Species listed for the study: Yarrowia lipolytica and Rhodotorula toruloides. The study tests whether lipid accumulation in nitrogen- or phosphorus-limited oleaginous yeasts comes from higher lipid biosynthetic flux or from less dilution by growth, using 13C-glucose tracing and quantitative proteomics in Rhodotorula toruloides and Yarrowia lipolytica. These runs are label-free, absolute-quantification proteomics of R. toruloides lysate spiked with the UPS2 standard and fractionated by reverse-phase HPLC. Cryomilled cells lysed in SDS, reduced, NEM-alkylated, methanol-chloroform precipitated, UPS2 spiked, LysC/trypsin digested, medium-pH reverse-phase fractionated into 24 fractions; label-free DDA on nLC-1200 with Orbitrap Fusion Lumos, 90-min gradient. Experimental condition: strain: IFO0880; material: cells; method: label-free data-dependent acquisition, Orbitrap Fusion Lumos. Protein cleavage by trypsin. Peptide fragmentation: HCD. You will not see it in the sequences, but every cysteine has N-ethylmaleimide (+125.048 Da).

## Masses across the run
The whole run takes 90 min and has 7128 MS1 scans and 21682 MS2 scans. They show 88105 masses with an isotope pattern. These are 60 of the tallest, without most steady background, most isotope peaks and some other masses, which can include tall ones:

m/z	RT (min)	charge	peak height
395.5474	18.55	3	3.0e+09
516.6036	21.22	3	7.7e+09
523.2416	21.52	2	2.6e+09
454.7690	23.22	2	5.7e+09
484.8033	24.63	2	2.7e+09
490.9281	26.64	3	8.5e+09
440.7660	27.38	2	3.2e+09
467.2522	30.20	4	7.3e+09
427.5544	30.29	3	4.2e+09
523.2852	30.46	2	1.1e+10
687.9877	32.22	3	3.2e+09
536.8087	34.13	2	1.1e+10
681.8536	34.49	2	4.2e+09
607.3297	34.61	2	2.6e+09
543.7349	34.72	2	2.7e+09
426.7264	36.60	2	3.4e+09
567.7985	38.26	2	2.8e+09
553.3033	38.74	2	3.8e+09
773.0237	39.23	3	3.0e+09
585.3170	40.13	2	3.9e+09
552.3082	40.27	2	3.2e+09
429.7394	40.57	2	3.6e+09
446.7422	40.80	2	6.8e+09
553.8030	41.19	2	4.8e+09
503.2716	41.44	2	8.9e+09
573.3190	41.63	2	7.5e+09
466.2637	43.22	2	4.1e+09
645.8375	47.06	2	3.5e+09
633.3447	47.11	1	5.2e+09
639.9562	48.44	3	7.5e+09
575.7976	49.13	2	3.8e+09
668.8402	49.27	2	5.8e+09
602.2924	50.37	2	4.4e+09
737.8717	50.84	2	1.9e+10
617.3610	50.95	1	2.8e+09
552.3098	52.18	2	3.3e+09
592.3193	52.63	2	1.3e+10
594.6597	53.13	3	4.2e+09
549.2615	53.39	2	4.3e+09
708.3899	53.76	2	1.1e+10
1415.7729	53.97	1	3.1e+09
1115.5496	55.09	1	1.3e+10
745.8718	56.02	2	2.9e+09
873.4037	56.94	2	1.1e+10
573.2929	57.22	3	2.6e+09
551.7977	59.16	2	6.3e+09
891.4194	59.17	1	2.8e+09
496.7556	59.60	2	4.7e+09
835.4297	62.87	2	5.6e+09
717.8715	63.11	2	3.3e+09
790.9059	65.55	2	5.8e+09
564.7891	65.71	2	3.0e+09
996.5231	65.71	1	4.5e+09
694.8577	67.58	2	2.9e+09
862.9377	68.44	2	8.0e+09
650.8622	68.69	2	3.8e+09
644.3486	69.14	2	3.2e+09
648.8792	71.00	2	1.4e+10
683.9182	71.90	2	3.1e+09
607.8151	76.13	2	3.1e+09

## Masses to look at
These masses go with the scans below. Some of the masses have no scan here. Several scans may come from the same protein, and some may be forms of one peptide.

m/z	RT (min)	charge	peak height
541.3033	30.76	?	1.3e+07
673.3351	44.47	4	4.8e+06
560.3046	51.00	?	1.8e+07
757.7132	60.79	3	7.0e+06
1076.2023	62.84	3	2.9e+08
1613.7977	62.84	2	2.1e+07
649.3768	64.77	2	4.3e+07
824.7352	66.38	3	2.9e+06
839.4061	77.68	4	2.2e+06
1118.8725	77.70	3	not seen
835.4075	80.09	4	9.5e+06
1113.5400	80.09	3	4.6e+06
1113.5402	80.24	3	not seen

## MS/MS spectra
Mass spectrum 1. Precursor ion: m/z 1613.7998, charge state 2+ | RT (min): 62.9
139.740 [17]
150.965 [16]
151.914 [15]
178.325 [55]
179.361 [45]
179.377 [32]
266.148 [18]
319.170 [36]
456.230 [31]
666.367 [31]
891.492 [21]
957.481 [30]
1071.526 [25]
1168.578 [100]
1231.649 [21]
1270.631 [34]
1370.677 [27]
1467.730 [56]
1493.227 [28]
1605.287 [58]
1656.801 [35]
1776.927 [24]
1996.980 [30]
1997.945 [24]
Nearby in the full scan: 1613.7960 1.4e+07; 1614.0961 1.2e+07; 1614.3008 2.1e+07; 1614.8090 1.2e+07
Assignment: IESSASLSSLGAQPSGVSTPTTPGFNSPIHGSR 60%
Source protein: BY PROTMAP: gi|472586646|gb|EMS24165.1| arrestin/PY protein 1 [Rhodosporidium toruloides NP11] gi|647398058|emb|CDR41665.1| RHTO0S06e03994g1_1 [Rhodosporidium toruloides] (FGENESH: predicted gene_3.343, A0A0K3CFP9), if the peptide is right
Assigned peaks:
139.740 [17] "n/a"
150.965 [16] "n/a"
151.914 [15] "n/a"
178.325 [55] "n/a"
179.361 [45] "n/a"
179.377 [32] "n/a"
266.148 [18] "n/a"
319.170 [36] "y3"
456.230 [31] "y4"
666.367 [31] "y6"
891.492 [21] "n/a"
957.481 [30] "b10-H2O"
1071.526 [25] "y10"
1168.578 [100] "y11"
1231.649 [21] "n/a"
1270.631 [34] "n/a"
1370.677 [27] "y13"
1467.730 [56] "y14"
1493.227 [28] "n/a"
1605.287 [58] "precursor-NH3++"
1656.801 [35] "n/a"
1776.927 [24] "n/a"
1996.980 [30] "n/a"
1997.945 [24] "n/a"

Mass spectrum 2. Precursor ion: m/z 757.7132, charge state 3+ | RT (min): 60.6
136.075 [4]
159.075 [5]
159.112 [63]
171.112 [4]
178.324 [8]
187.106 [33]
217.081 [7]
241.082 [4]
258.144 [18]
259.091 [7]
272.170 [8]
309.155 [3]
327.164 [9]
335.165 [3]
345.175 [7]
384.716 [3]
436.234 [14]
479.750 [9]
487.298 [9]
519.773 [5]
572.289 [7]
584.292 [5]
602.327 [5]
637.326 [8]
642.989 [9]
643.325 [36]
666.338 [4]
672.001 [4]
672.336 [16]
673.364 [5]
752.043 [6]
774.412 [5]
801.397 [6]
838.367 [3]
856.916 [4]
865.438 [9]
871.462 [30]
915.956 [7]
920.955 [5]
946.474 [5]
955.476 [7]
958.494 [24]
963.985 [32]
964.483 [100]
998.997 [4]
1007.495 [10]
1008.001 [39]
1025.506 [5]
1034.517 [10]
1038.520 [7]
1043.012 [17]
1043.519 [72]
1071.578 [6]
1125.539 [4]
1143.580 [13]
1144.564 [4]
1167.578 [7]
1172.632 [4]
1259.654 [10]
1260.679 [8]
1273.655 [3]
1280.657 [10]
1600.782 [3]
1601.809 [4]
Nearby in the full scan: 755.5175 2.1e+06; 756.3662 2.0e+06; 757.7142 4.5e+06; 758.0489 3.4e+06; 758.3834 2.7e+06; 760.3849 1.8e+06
Assignment: SVASPTQCLSTISPTADSPRK 99%
Source protein: Uncharacterized protein (AAT19DRAFT_8999, A0A2T0AIU2)
Assigned peaks:
136.075 [4] "n/a"
159.075 [5] "int(AS)"
159.112 [63] "a2"
171.112 [4] "int(VA)"
178.324 [8] "n/a"
187.106 [33] "b2"
217.081 [7] "n/a"
241.082 [4] "n/a"
258.144 [18] "b3"
259.091 [7] "n/a"
272.170 [8] "n/a"
309.155 [3] "n/a"
327.164 [9] "b4-H2O"
335.165 [3] "n/a"
345.175 [7] "b4"
384.716 [3] "n/a"
436.234 [14] "y8++"
479.750 [9] "y9++"
487.298 [9] "y4"
519.773 [5] "n/a"
572.289 [7] "n/a"
584.292 [5] "n/a"
602.327 [5] "y5"
637.326 [8] "n/a"
642.989 [9] "n/a"
643.325 [36] "n/a"
666.338 [4] "n/a"
672.001 [4] "y18+++"
672.336 [16] "n/a"
673.364 [5] "y6"
752.043 [6] "precursor-NH3+++"
774.412 [5] "y7"
801.397 [6] "n/a"
838.367 [3] "n/a"
856.916 [4] "n/a"
865.438 [9] "n/a"
871.462 [30] "y8"
915.956 [7] "n/a"
920.955 [5] "n/a"
946.474 [5] "n/a"
955.476 [7] "y17-NH3++"
958.494 [24] "y9"
963.985 [32] "y17++"
964.483 [100] "n/a"
998.997 [4] "y18-NH3++"
1007.495 [10] "y18++"
1008.001 [39] "n/a"
1025.506 [5] "n/a"
1034.517 [10] "y19-NH3++"
1038.520 [7] "n/a"
1043.012 [17] "y19++"
1043.519 [72] "n/a"
1071.578 [6] "y10"
1125.539 [4] "n/a"
1143.580 [13] "n/a"
1144.564 [4] "n/a"
1167.578 [7] "n/a"
1172.632 [4] "y11"
1259.654 [10] "y12"
1260.679 [8] "n/a"
1273.655 [3] "n/a"
1280.657 [10] "n/a"
1600.782 [3] "y14"
1601.809 [4] "n/a"

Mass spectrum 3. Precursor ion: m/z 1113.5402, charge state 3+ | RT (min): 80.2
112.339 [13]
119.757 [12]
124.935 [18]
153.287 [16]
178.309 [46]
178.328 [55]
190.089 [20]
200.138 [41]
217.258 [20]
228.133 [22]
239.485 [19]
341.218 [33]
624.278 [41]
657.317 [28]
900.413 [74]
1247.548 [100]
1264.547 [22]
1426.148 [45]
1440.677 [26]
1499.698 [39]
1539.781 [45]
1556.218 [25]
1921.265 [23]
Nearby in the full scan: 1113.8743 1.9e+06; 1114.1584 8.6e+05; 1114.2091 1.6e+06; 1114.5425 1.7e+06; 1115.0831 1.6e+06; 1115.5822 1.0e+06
Assignment: NLLFGESGVLAHSDVPQVDLPSYQDHVMDR 60%
Source protein: BY PROTMAP: gi|472586646|gb|EMS24165.1| arrestin/PY protein 1 [Rhodosporidium toruloides NP11] gi|647398058|emb|CDR41665.1| RHTO0S06e03994g1_1 [Rhodosporidium toruloides] (FGENESH: predicted gene_3.343, A0A0K3CFP9), if the peptide is right
Assigned peaks:
112.339 [13] "n/a"
119.757 [12] "n/a"
124.935 [18] "n/a"
153.287 [16] "n/a"
178.309 [46] "n/a"
178.328 [55] "n/a"
190.089 [20] "n/a"
200.138 [41] "a2"
217.258 [20] "n/a"
228.133 [22] "b2"
239.485 [19] "n/a"
341.218 [33] "b3"
624.278 [41] "y10++"
657.317 [28] "y5"
900.413 [74] "y7"
1247.548 [100] "y10"
1264.547 [22] "n/a"
1426.148 [45] "y26++"
1440.677 [26] "n/a"
1499.698 [39] "y27++"
1539.781 [45] "b15"
1556.218 [25] "y28++"
1921.265 [23] "n/a"

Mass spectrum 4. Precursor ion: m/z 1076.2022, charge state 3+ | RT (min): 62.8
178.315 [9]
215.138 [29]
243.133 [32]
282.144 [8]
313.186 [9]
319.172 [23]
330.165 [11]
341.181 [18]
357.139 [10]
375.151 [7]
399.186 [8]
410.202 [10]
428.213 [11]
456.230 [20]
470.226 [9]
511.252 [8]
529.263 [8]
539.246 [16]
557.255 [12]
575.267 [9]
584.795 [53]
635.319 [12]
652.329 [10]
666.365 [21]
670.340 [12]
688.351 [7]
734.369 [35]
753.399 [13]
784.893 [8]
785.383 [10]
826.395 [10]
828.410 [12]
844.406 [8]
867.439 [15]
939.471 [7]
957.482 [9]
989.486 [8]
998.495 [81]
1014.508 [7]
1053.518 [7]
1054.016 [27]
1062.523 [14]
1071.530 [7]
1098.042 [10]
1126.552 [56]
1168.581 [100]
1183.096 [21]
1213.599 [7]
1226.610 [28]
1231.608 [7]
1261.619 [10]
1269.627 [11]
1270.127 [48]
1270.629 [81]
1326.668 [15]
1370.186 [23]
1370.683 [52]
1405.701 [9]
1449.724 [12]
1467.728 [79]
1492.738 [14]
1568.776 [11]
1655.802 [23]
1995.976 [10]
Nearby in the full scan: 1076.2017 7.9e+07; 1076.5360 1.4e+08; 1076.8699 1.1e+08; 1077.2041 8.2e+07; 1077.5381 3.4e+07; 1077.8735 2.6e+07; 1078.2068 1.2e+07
Assignment: IESSASLSSLGAQPSGVSTPTTPGFNSPIHGSR 99%
Source protein: BY PROTMAP: gi|472586646|gb|EMS24165.1| arrestin/PY protein 1 [Rhodosporidium toruloides NP11] gi|647398058|emb|CDR41665.1| RHTO0S06e03994g1_1 [Rhodosporidium toruloides] (FGENESH: predicted gene_3.343, A0A0K3CFP9)
Assigned peaks:
178.315 [9] "n/a"
215.138 [29] "a2"
243.133 [32] "b2"
282.144 [8] "n/a"
313.186 [9] "n/a"
319.172 [23] "y3"
330.165 [11] "b3"
341.181 [18] "int(PSGV)"
357.139 [10] "n/a"
375.151 [7] "int(ESSA)"
399.186 [8] "b4-H2O"
410.202 [10] "n/a"
428.213 [11] "int(PSGVS)"
456.230 [20] "y4"
470.226 [9] "b5-H2O"
511.252 [8] "n/a"
529.263 [8] "int(PSGVST)"
539.246 [16] "n/a"
557.255 [12] "b6-H2O"
575.267 [9] "b6"
584.795 [53] "y11++"
635.319 [12] "y12++"
652.329 [10] "n/a"
666.365 [21] "y6"
670.340 [12] "b7-H2O"
688.351 [7] "b7"
734.369 [35] "y14++"
753.399 [13] "y7"
784.893 [8] "y15++"
785.383 [10] "n/a"
826.395 [10] "n/a"
828.410 [12] "y16++"
844.406 [8] "b9-H2O"
867.439 [15] "y8"
939.471 [7] "n/a"
957.482 [9] "b10-H2O"
989.486 [8] "y20-H2O++"
998.495 [81] "y20++"
1014.508 [7] "y9"
1053.518 [7] "y10-H2O"
1054.016 [27] "y21-NH3++"
1062.523 [14] "y21++"
1071.530 [7] "y10"
1098.042 [10] "y22++"
1126.552 [56] "y23++"
1168.581 [100] "y11"
1183.096 [21] "y24++"
1213.599 [7] "b13-H2O"
1226.610 [28] "y25++"
1231.608 [7] "b13"
1261.619 [10] "y26-NH3++"
1269.627 [11] "y12"
1270.127 [48] "y26++"
1270.629 [81] "y26++ iso1"
1326.668 [15] "y27++"
1370.186 [23] "y28++"
1370.683 [52] "y13"
1405.701 [9] "y29++"
1449.724 [12] "y14-H2O"
1467.728 [79] "y14"
1492.738 [14] "y31++"
1568.776 [11] "y15"
1655.802 [23] "y16"
1995.976 [10] "y20"

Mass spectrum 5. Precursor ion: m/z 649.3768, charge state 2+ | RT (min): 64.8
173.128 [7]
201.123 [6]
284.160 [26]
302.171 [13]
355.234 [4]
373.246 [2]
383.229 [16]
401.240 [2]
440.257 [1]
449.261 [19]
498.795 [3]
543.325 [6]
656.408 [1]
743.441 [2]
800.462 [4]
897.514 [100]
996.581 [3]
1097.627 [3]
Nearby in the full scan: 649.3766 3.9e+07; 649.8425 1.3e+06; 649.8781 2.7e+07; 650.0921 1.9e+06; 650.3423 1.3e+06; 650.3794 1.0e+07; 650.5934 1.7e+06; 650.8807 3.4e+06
Assignment: SLTVPGSLPASLR 99%
Source protein: BY PROTMAP: gi|472586646|gb|EMS24165.1| arrestin/PY protein 1 [Rhodosporidium toruloides NP11] gi|647398058|emb|CDR41665.1| RHTO0S06e03994g1_1 [Rhodosporidium toruloides] (FGENESH: predicted gene_3.343, A0A0K3CFP9)
Assigned peaks:
173.128 [7] "a2"
201.123 [6] "b2"
284.160 [26] "b3-H2O"
302.171 [13] "b3"
355.234 [4] "n/a"
373.246 [2] "a4"
383.229 [16] "b4-H2O"
401.240 [2] "b4"
440.257 [1] "y9-H2O++"
449.261 [19] "y9++"
498.795 [3] "y10++"
543.325 [6] "y5"
656.408 [1] "y6"
743.441 [2] "y7"
800.462 [4] "y8"
897.514 [100] "y9"
996.581 [3] "y10"
1097.627 [3] "y11"

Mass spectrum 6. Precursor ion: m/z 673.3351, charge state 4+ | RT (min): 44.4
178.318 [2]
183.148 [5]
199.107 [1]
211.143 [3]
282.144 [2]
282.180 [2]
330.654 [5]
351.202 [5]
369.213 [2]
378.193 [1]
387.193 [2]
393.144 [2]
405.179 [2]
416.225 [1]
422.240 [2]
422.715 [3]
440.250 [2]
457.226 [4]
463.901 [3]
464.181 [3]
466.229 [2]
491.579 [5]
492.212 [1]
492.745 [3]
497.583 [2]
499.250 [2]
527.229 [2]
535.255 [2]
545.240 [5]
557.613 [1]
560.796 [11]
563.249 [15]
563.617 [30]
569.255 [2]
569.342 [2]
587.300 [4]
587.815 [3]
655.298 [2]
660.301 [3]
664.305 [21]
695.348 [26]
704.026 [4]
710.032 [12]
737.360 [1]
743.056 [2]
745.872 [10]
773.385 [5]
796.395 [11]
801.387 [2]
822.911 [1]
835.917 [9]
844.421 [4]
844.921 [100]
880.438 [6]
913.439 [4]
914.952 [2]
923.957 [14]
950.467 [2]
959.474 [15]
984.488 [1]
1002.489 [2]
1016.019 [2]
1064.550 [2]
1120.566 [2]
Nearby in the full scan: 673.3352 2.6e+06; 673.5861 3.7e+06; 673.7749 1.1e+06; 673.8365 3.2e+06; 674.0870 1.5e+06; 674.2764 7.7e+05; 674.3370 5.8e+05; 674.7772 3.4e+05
Assignment: ASSM[Oxidation]AVPIASAPTTPGDHEERPPLSR 99%
Source protein: BY PROTMAP: gi|472586646|gb|EMS24165.1| arrestin/PY protein 1 [Rhodosporidium toruloides NP11] gi|647398058|emb|CDR41665.1| RHTO0S06e03994g1_1 [Rhodosporidium toruloides] (FGENESH: predicted gene_3.343, A0A0K3CFP9)
Assigned peaks:
178.318 [2] "n/a"
183.148 [5] "int(PI-CO)"
199.107 [1] "int(PT)"
211.143 [3] "int(PI)"
282.144 [2] "n/a"
282.180 [2] "int(PIA)"
330.654 [5] "n/a"
351.202 [5] "n/a"
369.213 [2] "int(PIAS)"
378.193 [1] "n/a"
387.193 [2] "n/a"
393.144 [2] "b4"
405.179 [2] "int(SM[Oxidation]AV)"
416.225 [1] "n/a"
422.240 [2] "n/a"
422.715 [3] "n/a"
440.250 [2] "int(PIASA)"
457.226 [4] "n/a"
463.901 [3] "y12+++"
464.181 [3] "b5"
466.229 [2] "n/a"
491.579 [5] "n/a"
492.212 [1] "n/a"
492.745 [3] "n/a"
497.583 [2] "y13+++"
499.250 [2] "b6-CH4SO"
527.229 [2] "n/a"
535.255 [2] "a6"
545.240 [5] "b6-H2O"
557.613 [1] "n/a"
560.796 [11] "y9++"
563.249 [15] "b6"
563.617 [30] "y15+++"
569.255 [2] "int(PTTPGD)"
569.342 [2] "y5"
587.300 [4] "y16+++"
587.815 [3] "n/a"
655.298 [2] "n/a"
660.301 [3] "b7"
664.305 [21] "n/a"
695.348 [26] "y12++"
704.026 [4] "n/a"
710.032 [12] "y20+++"
737.360 [1] "y13-NH3++"
743.056 [2] "y21+++"
745.872 [10] "y13++"
773.385 [5] "b8"
796.395 [11] "y14++"
801.387 [2] "n/a"
822.911 [1] "n/a"
835.917 [9] "y15-H2O++"
844.421 [4] "b9"
844.921 [100] "y15++"
880.438 [6] "y16++"
913.439 [4] "b10-H2O"
914.952 [2] "y17-H2O++"
923.957 [14] "y17++"
950.467 [2] "y18-H2O++"
959.474 [15] "y18++"
984.488 [1] "b11-H2O"
1002.489 [2] "b11"
1016.019 [2] "y19++"
1064.550 [2] "y20++"
1120.566 [2] "n/a"

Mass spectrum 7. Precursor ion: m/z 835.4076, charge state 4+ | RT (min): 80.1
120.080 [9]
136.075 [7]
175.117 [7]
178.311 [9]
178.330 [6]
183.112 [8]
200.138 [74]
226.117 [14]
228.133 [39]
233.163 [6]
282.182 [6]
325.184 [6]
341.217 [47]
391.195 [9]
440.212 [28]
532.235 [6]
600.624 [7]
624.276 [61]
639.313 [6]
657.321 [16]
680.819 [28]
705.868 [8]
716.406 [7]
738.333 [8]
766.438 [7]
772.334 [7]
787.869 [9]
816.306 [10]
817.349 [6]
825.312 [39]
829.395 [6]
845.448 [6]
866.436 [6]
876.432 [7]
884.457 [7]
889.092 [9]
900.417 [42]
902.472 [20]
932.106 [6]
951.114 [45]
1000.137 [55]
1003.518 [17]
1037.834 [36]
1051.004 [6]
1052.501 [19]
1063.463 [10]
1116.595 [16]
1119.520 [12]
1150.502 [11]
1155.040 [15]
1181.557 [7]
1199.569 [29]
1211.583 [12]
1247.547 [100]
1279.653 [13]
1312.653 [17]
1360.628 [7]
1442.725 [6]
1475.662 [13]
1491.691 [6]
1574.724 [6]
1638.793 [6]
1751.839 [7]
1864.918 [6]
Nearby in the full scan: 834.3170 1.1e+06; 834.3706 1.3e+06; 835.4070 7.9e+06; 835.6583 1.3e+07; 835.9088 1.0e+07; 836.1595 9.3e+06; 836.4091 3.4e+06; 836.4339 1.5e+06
Assignment: NLLFGESGVLAHSDVPQVDLPSYQDHVMDR 99%
Source protein: BY PROTMAP: gi|472586646|gb|EMS24165.1| arrestin/PY protein 1 [Rhodosporidium toruloides NP11] gi|647398058|emb|CDR41665.1| RHTO0S06e03994g1_1 [Rhodosporidium toruloides] (FGENESH: predicted gene_3.343, A0A0K3CFP9)
Assigned peaks:
120.080 [9] "imm F"
136.075 [7] "imm Y"
175.117 [7] "y1"
178.311 [9] "n/a"
178.330 [6] "n/a"
183.112 [8] "n/a"
200.138 [74] "a2"
226.117 [14] "int(PQ)"
228.133 [39] "b2"
233.163 [6] "n/a"
282.182 [6] "n/a"
325.184 [6] "int(VPQ)"
341.217 [47] "b3"
391.195 [9] "n/a"
440.212 [28] "int(DVPQ)"
532.235 [6] "y8++"
600.624 [7] "y15+++"
624.276 [61] "y10++"
639.313 [6] "y5-H2O"
657.321 [16] "y5"
680.819 [28] "y11++"
705.868 [8] "n/a"
716.406 [7] "n/a"
738.333 [8] "y12++"
766.438 [7] "n/a"
772.334 [7] "y6"
787.869 [9] "y13++"
816.306 [10] "n/a"
817.349 [6] "n/a"
825.312 [39] "n/a"
829.395 [6] "n/a"
845.448 [6] "n/a"
866.436 [6] "n/a"
876.432 [7] "n/a"
884.457 [7] "n/a"
889.092 [9] "y24+++"
900.417 [42] "n/a"
902.472 [20] "n/a"
932.106 [6] "y25+++"
951.114 [45] "y26+++"
1000.137 [55] "y27+++"
1003.518 [17] "n/a"
1037.834 [36] "y28+++"
1051.004 [6] "y18++"
1052.501 [19] "n/a"
1063.463 [10] "y8"
1116.595 [16] "n/a"
1119.520 [12] "y19++"
1150.502 [11] "y9"
1155.040 [15] "y20++"
1181.557 [7] "n/a"
1199.569 [29] "n/a"
1211.583 [12] "y21++"
1247.547 [100] "y10"
1279.653 [13] "n/a"
1312.653 [17] "n/a"
1360.628 [7] "y11"
1442.725 [6] "n/a"
1475.662 [13] "y12"
1491.691 [6] "n/a"
1574.724 [6] "y13"
1638.793 [6] "n/a"
1751.839 [7] "n/a"
1864.918 [6] "n/a"

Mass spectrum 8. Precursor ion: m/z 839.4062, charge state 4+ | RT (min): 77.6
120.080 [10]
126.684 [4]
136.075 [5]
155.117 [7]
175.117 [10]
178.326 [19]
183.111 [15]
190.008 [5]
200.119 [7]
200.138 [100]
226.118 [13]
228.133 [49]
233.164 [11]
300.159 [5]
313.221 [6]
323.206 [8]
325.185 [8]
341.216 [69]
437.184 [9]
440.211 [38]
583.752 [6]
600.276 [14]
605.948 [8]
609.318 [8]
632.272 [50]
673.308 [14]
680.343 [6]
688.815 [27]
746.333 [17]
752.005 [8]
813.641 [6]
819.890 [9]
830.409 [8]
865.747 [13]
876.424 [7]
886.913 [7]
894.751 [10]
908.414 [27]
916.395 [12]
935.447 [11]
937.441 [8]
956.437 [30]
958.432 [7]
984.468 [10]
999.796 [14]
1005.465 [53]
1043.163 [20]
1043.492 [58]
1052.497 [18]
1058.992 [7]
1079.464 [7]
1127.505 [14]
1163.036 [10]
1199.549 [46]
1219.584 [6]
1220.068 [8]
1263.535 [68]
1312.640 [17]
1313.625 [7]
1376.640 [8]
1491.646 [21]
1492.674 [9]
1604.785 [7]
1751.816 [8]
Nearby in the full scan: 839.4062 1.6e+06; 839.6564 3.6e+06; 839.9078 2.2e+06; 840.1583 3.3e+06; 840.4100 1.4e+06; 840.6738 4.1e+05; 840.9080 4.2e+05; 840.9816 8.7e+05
Compared with scan 7, the neutral mass is about 15.99 Da heavier. Recurring here: scan 7's b2, b3 and y1. Moved by the same mass, divided by the ion's charge: scan 7's y5 to 673.31, y8 to 1079.46, y10 to 1263.54, y10++ to 632.27, y11 to 1376.64.
Assignment: NLLFGESGVLAHSDVPQVDLPSYQDHVM[Oxidation]DR 99%
Source protein: BY PROTMAP: gi|472586646|gb|EMS24165.1| arrestin/PY protein 1 [Rhodosporidium toruloides NP11] gi|647398058|emb|CDR41665.1| RHTO0S06e03994g1_1 [Rhodosporidium toruloides] (FGENESH: predicted gene_3.343, A0A0K3CFP9)
Assigned peaks:
120.080 [10] "imm F"
126.684 [4] "n/a"
136.075 [5] "imm Y"
155.117 [7] "n/a"
175.117 [10] "y1"
178.326 [19] "n/a"
183.111 [15] "n/a"
190.008 [5] "n/a"
200.119 [7] "n/a"
200.138 [100] "a2"
226.118 [13] "int(PQ)"
228.133 [49] "b2"
233.164 [11] "n/a"
300.159 [5] "n/a"
313.221 [6] "a3"
323.206 [8] "b3-H2O"
325.185 [8] "int(VPQ)"
341.216 [69] "b3"
437.184 [9] "y3"
440.211 [38] "int(DVPQ)"
583.752 [6] "y9++"
600.276 [14] "y10-CH4SO++"
605.948 [8] "y15+++"
609.318 [8] "n/a"
632.272 [50] "y10++"
673.308 [14] "y5"
680.343 [6] "n/a"
688.815 [27] "y11++"
746.333 [17] "y12++"
752.005 [8] "y19+++"
813.641 [6] "n/a"
819.890 [9] "n/a"
830.409 [8] "n/a"
865.747 [13] "n/a"
876.424 [7] "y15-CH4SO++"
886.913 [7] "n/a"
894.751 [10] "n/a"
908.414 [27] "y15++"
916.395 [12] "y7"
935.447 [11] "n/a"
937.441 [8] "y25+++"
956.437 [30] "y26+++"
958.432 [7] "n/a"
984.468 [10] "n/a"
999.796 [14] "n/a"
1005.465 [53] "y27+++"
1043.163 [20] "y28+++"
1043.492 [58] "y28+++ iso1"
1052.497 [18] "n/a"
1058.992 [7] "y18++"
1079.464 [7] "y8"
1127.505 [14] "y19++"
1163.036 [10] "y20++"
1199.549 [46] "n/a"
1219.584 [6] "y21++"
1220.068 [8] "n/a"
1263.535 [68] "y10"
1312.640 [17] "n/a"
1313.625 [7] "n/a"
1376.640 [8] "y11"
1491.646 [21] "y12"
1492.674 [9] "n/a"
1604.785 [7] "n/a"
1751.816 [8] "n/a"

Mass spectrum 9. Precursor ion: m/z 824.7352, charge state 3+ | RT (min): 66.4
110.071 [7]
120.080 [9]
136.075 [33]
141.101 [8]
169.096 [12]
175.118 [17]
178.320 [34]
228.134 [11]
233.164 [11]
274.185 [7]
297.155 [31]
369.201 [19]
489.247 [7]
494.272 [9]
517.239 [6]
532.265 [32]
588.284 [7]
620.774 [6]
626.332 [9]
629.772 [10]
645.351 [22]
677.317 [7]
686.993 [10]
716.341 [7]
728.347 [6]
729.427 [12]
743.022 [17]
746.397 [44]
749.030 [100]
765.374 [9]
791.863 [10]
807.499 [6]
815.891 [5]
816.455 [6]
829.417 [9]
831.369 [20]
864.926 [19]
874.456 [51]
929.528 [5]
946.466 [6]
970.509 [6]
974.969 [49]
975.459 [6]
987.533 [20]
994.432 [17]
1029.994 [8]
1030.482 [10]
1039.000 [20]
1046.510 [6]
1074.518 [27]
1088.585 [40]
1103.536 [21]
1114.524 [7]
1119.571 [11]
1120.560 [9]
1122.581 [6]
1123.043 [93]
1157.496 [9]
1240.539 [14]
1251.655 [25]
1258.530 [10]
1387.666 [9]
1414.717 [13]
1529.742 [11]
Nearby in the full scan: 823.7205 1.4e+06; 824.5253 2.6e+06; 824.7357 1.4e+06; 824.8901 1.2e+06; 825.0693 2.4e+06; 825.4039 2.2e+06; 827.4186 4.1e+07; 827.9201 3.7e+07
Assignment: AGVPAQGYAQDYYTLQTIYGHR 99%
Source protein: Phospholipid/glycerol acyltransferase domain-containing protein (FGENESH: predicted gene_1.50, A0A0K3C3P0)
Assigned peaks:
110.071 [7] "imm H"
120.080 [9] "n/a"
136.075 [33] "imm Y"
141.101 [8] "int(PA-CO)"
169.096 [12] "int(PA)"
175.118 [17] "y1"
178.320 [34] "n/a"
228.134 [11] "b3"
233.164 [11] "n/a"
274.185 [7] "n/a"
297.155 [31] "int(PAQ)"
369.201 [19] "y3"
489.247 [7] "n/a"
494.272 [9] "y8++"
517.239 [6] "int(PAQGY)"
532.265 [32] "y4"
588.284 [7] "n/a"
620.774 [6] "n/a"
626.332 [9] "y10++"
629.772 [10] "n/a"
645.351 [22] "y5"
677.317 [7] "n/a"
686.993 [10] "n/a"
716.341 [7] "n/a"
728.347 [6] "n/a"
729.427 [12] "n/a"
743.022 [17] "n/a"
746.397 [44] "y6"
749.030 [100] "y19+++"
765.374 [9] "y12++"
791.863 [10] "n/a"
807.499 [6] "n/a"
815.891 [5] "n/a"
816.455 [6] "n/a"
829.417 [9] "y13++"
831.369 [20] "n/a"
864.926 [19] "y14++"
874.456 [51] "y7"
929.528 [5] "n/a"
946.466 [6] "y15++"
970.509 [6] "y8-NH3"
974.969 [49] "y16++"
975.459 [6] "n/a"
987.533 [20] "y8"
994.432 [17] "n/a"
1029.994 [8] "y17-H2O++"
1030.482 [10] "y17-NH3++"
1039.000 [20] "y17++"
1046.510 [6] "n/a"
1074.518 [27] "y18++"
1088.585 [40] "y9"
1103.536 [21] "n/a"
1114.524 [7] "y19-NH3++"
1119.571 [11] "n/a"
1120.560 [9] "n/a"
1122.581 [6] "n/a"
1123.043 [93] "y19++"
1157.496 [9] "n/a"
1240.539 [14] "n/a"
1251.655 [25] "y10"
1258.530 [10] "n/a"
1387.666 [9] "n/a"
1414.717 [13] "y11"
1529.742 [11] "y12"

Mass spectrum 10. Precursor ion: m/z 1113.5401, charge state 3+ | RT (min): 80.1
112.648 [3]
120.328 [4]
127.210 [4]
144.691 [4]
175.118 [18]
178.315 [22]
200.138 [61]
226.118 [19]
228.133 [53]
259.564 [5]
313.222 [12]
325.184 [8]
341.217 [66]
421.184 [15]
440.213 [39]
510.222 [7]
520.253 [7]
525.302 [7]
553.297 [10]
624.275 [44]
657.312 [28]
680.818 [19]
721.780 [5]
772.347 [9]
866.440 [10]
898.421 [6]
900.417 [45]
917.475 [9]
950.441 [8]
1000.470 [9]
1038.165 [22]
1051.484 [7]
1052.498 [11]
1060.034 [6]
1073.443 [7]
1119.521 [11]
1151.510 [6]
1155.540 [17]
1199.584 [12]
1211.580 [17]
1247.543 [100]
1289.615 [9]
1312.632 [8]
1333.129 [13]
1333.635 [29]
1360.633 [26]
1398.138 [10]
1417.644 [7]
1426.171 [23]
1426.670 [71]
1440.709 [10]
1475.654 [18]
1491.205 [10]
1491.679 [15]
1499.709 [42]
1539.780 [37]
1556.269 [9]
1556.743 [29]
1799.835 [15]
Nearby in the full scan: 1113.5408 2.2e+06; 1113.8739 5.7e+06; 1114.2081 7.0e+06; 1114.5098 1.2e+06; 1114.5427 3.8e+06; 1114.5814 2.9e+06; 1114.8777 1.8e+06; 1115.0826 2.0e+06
Same neutral mass as scan 7, in a different charge state and at about the same time. The peaks in common include scan 7's y6, y10, y10++, y11, y11++, y12, y19++ and y21++.
Assignment: NLLFGESGVLAHSDVPQVDLPSYQDHVMDR 99%
Source protein: BY PROTMAP: gi|472586646|gb|EMS24165.1| arrestin/PY protein 1 [Rhodosporidium toruloides NP11] gi|647398058|emb|CDR41665.1| RHTO0S06e03994g1_1 [Rhodosporidium toruloides] (FGENESH: predicted gene_3.343, A0A0K3CFP9)
Assigned peaks:
112.648 [3] "n/a"
120.328 [4] "n/a"
127.210 [4] "n/a"
144.691 [4] "n/a"
175.118 [18] "y1"
178.315 [22] "n/a"
200.138 [61] "a2"
226.118 [19] "int(PQ)"
228.133 [53] "b2"
259.564 [5] "n/a"
313.222 [12] "a3"
325.184 [8] "int(VPQ)"
341.217 [66] "b3"
421.184 [15] "y3"
440.213 [39] "int(DVPQ)"
510.222 [7] "n/a"
520.253 [7] "y4"
525.302 [7] "n/a"
553.297 [10] "int(PQVDL)"
624.275 [44] "y10++"
657.312 [28] "y5"
680.818 [19] "y11++"
721.780 [5] "n/a"
772.347 [9] "y6"
866.440 [10] "n/a"
898.421 [6] "n/a"
900.417 [45] "y15++"
917.475 [9] "b9"
950.441 [8] "n/a"
1000.470 [9] "n/a"
1038.165 [22] "n/a"
1051.484 [7] "n/a"
1052.498 [11] "n/a"
1060.034 [6] "n/a"
1073.443 [7] "n/a"
1119.521 [11] "y19++"
1151.510 [6] "n/a"
1155.540 [17] "n/a"
1199.584 [12] "n/a"
1211.580 [17] "y21++"
1247.543 [100] "y10"
1289.615 [9] "y23++"
1312.632 [8] "n/a"
1333.129 [13] "y24++"
1333.635 [29] "y24++ iso1"
1360.633 [26] "y11"
1398.138 [10] "n/a"
1417.644 [7] "y26-NH3++"
1426.171 [23] "y26++"
1426.670 [71] "y26++ iso1"
1440.709 [10] "b14"
1475.654 [18] "y12"
1491.205 [10] "y27-NH3++"
1491.679 [15] "n/a"
1499.709 [42] "y27++"
1539.780 [37] "b15"
1556.269 [9] "y28++"
1556.743 [29] "n/a"
1799.835 [15] "y15"

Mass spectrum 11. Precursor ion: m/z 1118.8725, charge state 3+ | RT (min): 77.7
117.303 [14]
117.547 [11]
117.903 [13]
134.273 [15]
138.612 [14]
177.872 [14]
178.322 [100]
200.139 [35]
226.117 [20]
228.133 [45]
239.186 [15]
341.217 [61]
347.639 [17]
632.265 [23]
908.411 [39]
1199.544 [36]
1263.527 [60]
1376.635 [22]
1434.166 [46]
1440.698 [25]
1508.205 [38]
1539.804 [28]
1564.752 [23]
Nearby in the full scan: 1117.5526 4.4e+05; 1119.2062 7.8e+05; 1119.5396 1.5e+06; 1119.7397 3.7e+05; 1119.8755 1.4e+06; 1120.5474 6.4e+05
The same neutral mass as scan 8, at another charge and at about the same time. Shared peaks include scan 8's b2, b3, y10, y10++, y11 and y15++.
Assignment: NLLFGESGVLAHSDVPQVDLPSYQDHVM[Oxidation]DR 60%
Source protein: BY PROTMAP: gi|472586646|gb|EMS24165.1| arrestin/PY protein 1 [Rhodosporidium toruloides NP11] gi|647398058|emb|CDR41665.1| RHTO0S06e03994g1_1 [Rhodosporidium toruloides] (FGENESH: predicted gene_3.343, A0A0K3CFP9), if the peptide is right
Assigned peaks:
117.303 [14] "n/a"
117.547 [11] "n/a"
117.903 [13] "n/a"
134.273 [15] "n/a"
138.612 [14] "n/a"
177.872 [14] "n/a"
178.322 [100] "n/a"
200.139 [35] "a2"
226.117 [20] "int(PQ)"
228.133 [45] "b2"
239.186 [15] "n/a"
341.217 [61] "b3"
347.639 [17] "n/a"
632.265 [23] "y10++"
908.411 [39] "y15++"
1199.544 [36] "n/a"
1263.527 [60] "y10"
1376.635 [22] "y11"
1434.166 [46] "y26++"
1440.698 [25] "b14"
1508.205 [38] "n/a"
1539.804 [28] "b15"
1564.752 [23] "n/a"

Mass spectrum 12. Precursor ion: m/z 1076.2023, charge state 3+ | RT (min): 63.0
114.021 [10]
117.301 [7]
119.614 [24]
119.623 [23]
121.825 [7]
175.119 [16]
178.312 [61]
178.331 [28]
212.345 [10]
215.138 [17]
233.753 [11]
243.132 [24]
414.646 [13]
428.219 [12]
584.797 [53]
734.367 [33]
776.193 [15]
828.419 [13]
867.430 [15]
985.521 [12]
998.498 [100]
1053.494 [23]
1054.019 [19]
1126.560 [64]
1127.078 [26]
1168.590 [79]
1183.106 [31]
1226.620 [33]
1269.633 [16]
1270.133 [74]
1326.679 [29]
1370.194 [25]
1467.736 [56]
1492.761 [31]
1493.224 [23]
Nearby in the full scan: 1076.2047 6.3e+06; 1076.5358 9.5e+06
Same precursor as scan 4 and at about the same time. The peaks in common include scan 4's y20++, y23++, y24++, y25++, y26++, y27++, y28++ and y31++.
Assignment: IESSASLSSLGAQPSGVSTPTTPGFNSPIHGSR 90%
Source protein: BY PROTMAP: gi|472586646|gb|EMS24165.1| arrestin/PY protein 1 [Rhodosporidium toruloides NP11] gi|647398058|emb|CDR41665.1| RHTO0S06e03994g1_1 [Rhodosporidium toruloides] (FGENESH: predicted gene_3.343, A0A0K3CFP9)
Assigned peaks:
114.021 [10] "n/a"
117.301 [7] "n/a"
119.614 [24] "n/a"
119.623 [23] "n/a"
121.825 [7] "n/a"
175.119 [16] "y1"
178.312 [61] "n/a"
178.331 [28] "n/a"
212.345 [10] "n/a"
215.138 [17] "a2"
233.753 [11] "n/a"
243.132 [24] "b2"
414.646 [13] "n/a"
428.219 [12] "n/a"
584.797 [53] "y11++"
734.367 [33] "y14++"
776.193 [15] "n/a"
828.419 [13] "y16++"
867.430 [15] "y8"
985.521 [12] "n/a"
998.498 [100] "y20++"
1053.494 [23] "n/a"
1054.019 [19] "y21-NH3++"
1126.560 [64] "y23++"
1127.078 [26] "n/a"
1168.590 [79] "y11"
1183.106 [31] "y24++"
1226.620 [33] "y25++"
1269.633 [16] "y12"
1270.133 [74] "y26++"
1326.679 [29] "y27++"
1370.194 [25] "y28++"
1467.736 [56] "y14"
1492.761 [31] "y31++"
1493.224 [23] "n/a"

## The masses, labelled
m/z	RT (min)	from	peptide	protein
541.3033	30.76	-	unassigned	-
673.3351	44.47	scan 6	ASSM[Oxidation]AVPIASAPTTPGDHEERPPLSR	BY PROTMAP: gi|472586646|gb|EMS24165.1| arrestin/PY protein 1 [Rhodosporidium toruloides NP11] gi|647398058|emb|CDR41665.1| RHTO0S06e03994g1_1 [Rhodosporidium toruloides] (A0A0K3CFP9)
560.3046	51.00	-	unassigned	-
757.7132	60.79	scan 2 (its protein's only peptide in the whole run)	SVASPTQCLSTISPTADSPRK	Uncharacterized protein (A0A2T0AIU2) (rests on one peptide)
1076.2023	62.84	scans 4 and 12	IESSASLSSLGAQPSGVSTPTTPGFNSPIHGSR	BY PROTMAP: gi|472586646|gb|EMS24165.1| arrestin/PY protein 1 [Rhodosporidium toruloides NP11] gi|647398058|emb|CDR41665.1| RHTO0S06e03994g1_1 [Rhodosporidium toruloides] (A0A0K3CFP9)
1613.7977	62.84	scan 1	IESSASLSSLGAQPSGVSTPTTPGFNSPIHGSR (uncertain)	BY PROTMAP: gi|472586646|gb|EMS24165.1| arrestin/PY protein 1 [Rhodosporidium toruloides NP11] gi|647398058|emb|CDR41665.1| RHTO0S06e03994g1_1 [Rhodosporidium toruloides] (A0A0K3CFP9), if the peptide is right
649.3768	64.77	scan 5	SLTVPGSLPASLR	BY PROTMAP: gi|472586646|gb|EMS24165.1| arrestin/PY protein 1 [Rhodosporidium toruloides NP11] gi|647398058|emb|CDR41665.1| RHTO0S06e03994g1_1 [Rhodosporidium toruloides] (A0A0K3CFP9)
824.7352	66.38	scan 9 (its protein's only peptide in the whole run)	AGVPAQGYAQDYYTLQTIYGHR	Phospholipid/glycerol acyltransferase domain-containing protein (A0A0K3C3P0) (rests on one peptide)
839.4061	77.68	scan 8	NLLFGESGVLAHSDVPQVDLPSYQDHVM[Oxidation]DR	BY PROTMAP: gi|472586646|gb|EMS24165.1| arrestin/PY protein 1 [Rhodosporidium toruloides NP11] gi|647398058|emb|CDR41665.1| RHTO0S06e03994g1_1 [Rhodosporidium toruloides] (A0A0K3CFP9)
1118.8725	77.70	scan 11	NLLFGESGVLAHSDVPQVDLPSYQDHVM[Oxidation]DR (uncertain)	BY PROTMAP: gi|472586646|gb|EMS24165.1| arrestin/PY protein 1 [Rhodosporidium toruloides NP11] gi|647398058|emb|CDR41665.1| RHTO0S06e03994g1_1 [Rhodosporidium toruloides] (A0A0K3CFP9), if the peptide is right
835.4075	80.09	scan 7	NLLFGESGVLAHSDVPQVDLPSYQDHVMDR	BY PROTMAP: gi|472586646|gb|EMS24165.1| arrestin/PY protein 1 [Rhodosporidium toruloides NP11] gi|647398058|emb|CDR41665.1| RHTO0S06e03994g1_1 [Rhodosporidium toruloides] (A0A0K3CFP9)
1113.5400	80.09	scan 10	NLLFGESGVLAHSDVPQVDLPSYQDHVMDR	BY PROTMAP: gi|472586646|gb|EMS24165.1| arrestin/PY protein 1 [Rhodosporidium toruloides NP11] gi|647398058|emb|CDR41665.1| RHTO0S06e03994g1_1 [Rhodosporidium toruloides] (A0A0K3CFP9)
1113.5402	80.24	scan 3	NLLFGESGVLAHSDVPQVDLPSYQDHVMDR (uncertain)	BY PROTMAP: gi|472586646|gb|EMS24165.1| arrestin/PY protein 1 [Rhodosporidium toruloides NP11] gi|647398058|emb|CDR41665.1| RHTO0S06e03994g1_1 [Rhodosporidium toruloides] (A0A0K3CFP9), if the peptide is right

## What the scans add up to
- Scans 4, 5, 6, 7, 8, 10 and 12: 4 peptides of BY PROTMAP: gi|472586646|gb|EMS24165.1| arrestin/PY protein 1 [Rhodosporidium toruloides NP11] gi|647398058|emb|CDR41665.1| RHTO0S06e03994g1_1 [Rhodosporidium toruloides] (FGENESH: predicted gene_3.343, A0A0K3CFP9). These scans cover residues 113-125, 267-299, 428-457 and 611-636 of its 915 residues. Scans 1, 3 and 11 may belong here too.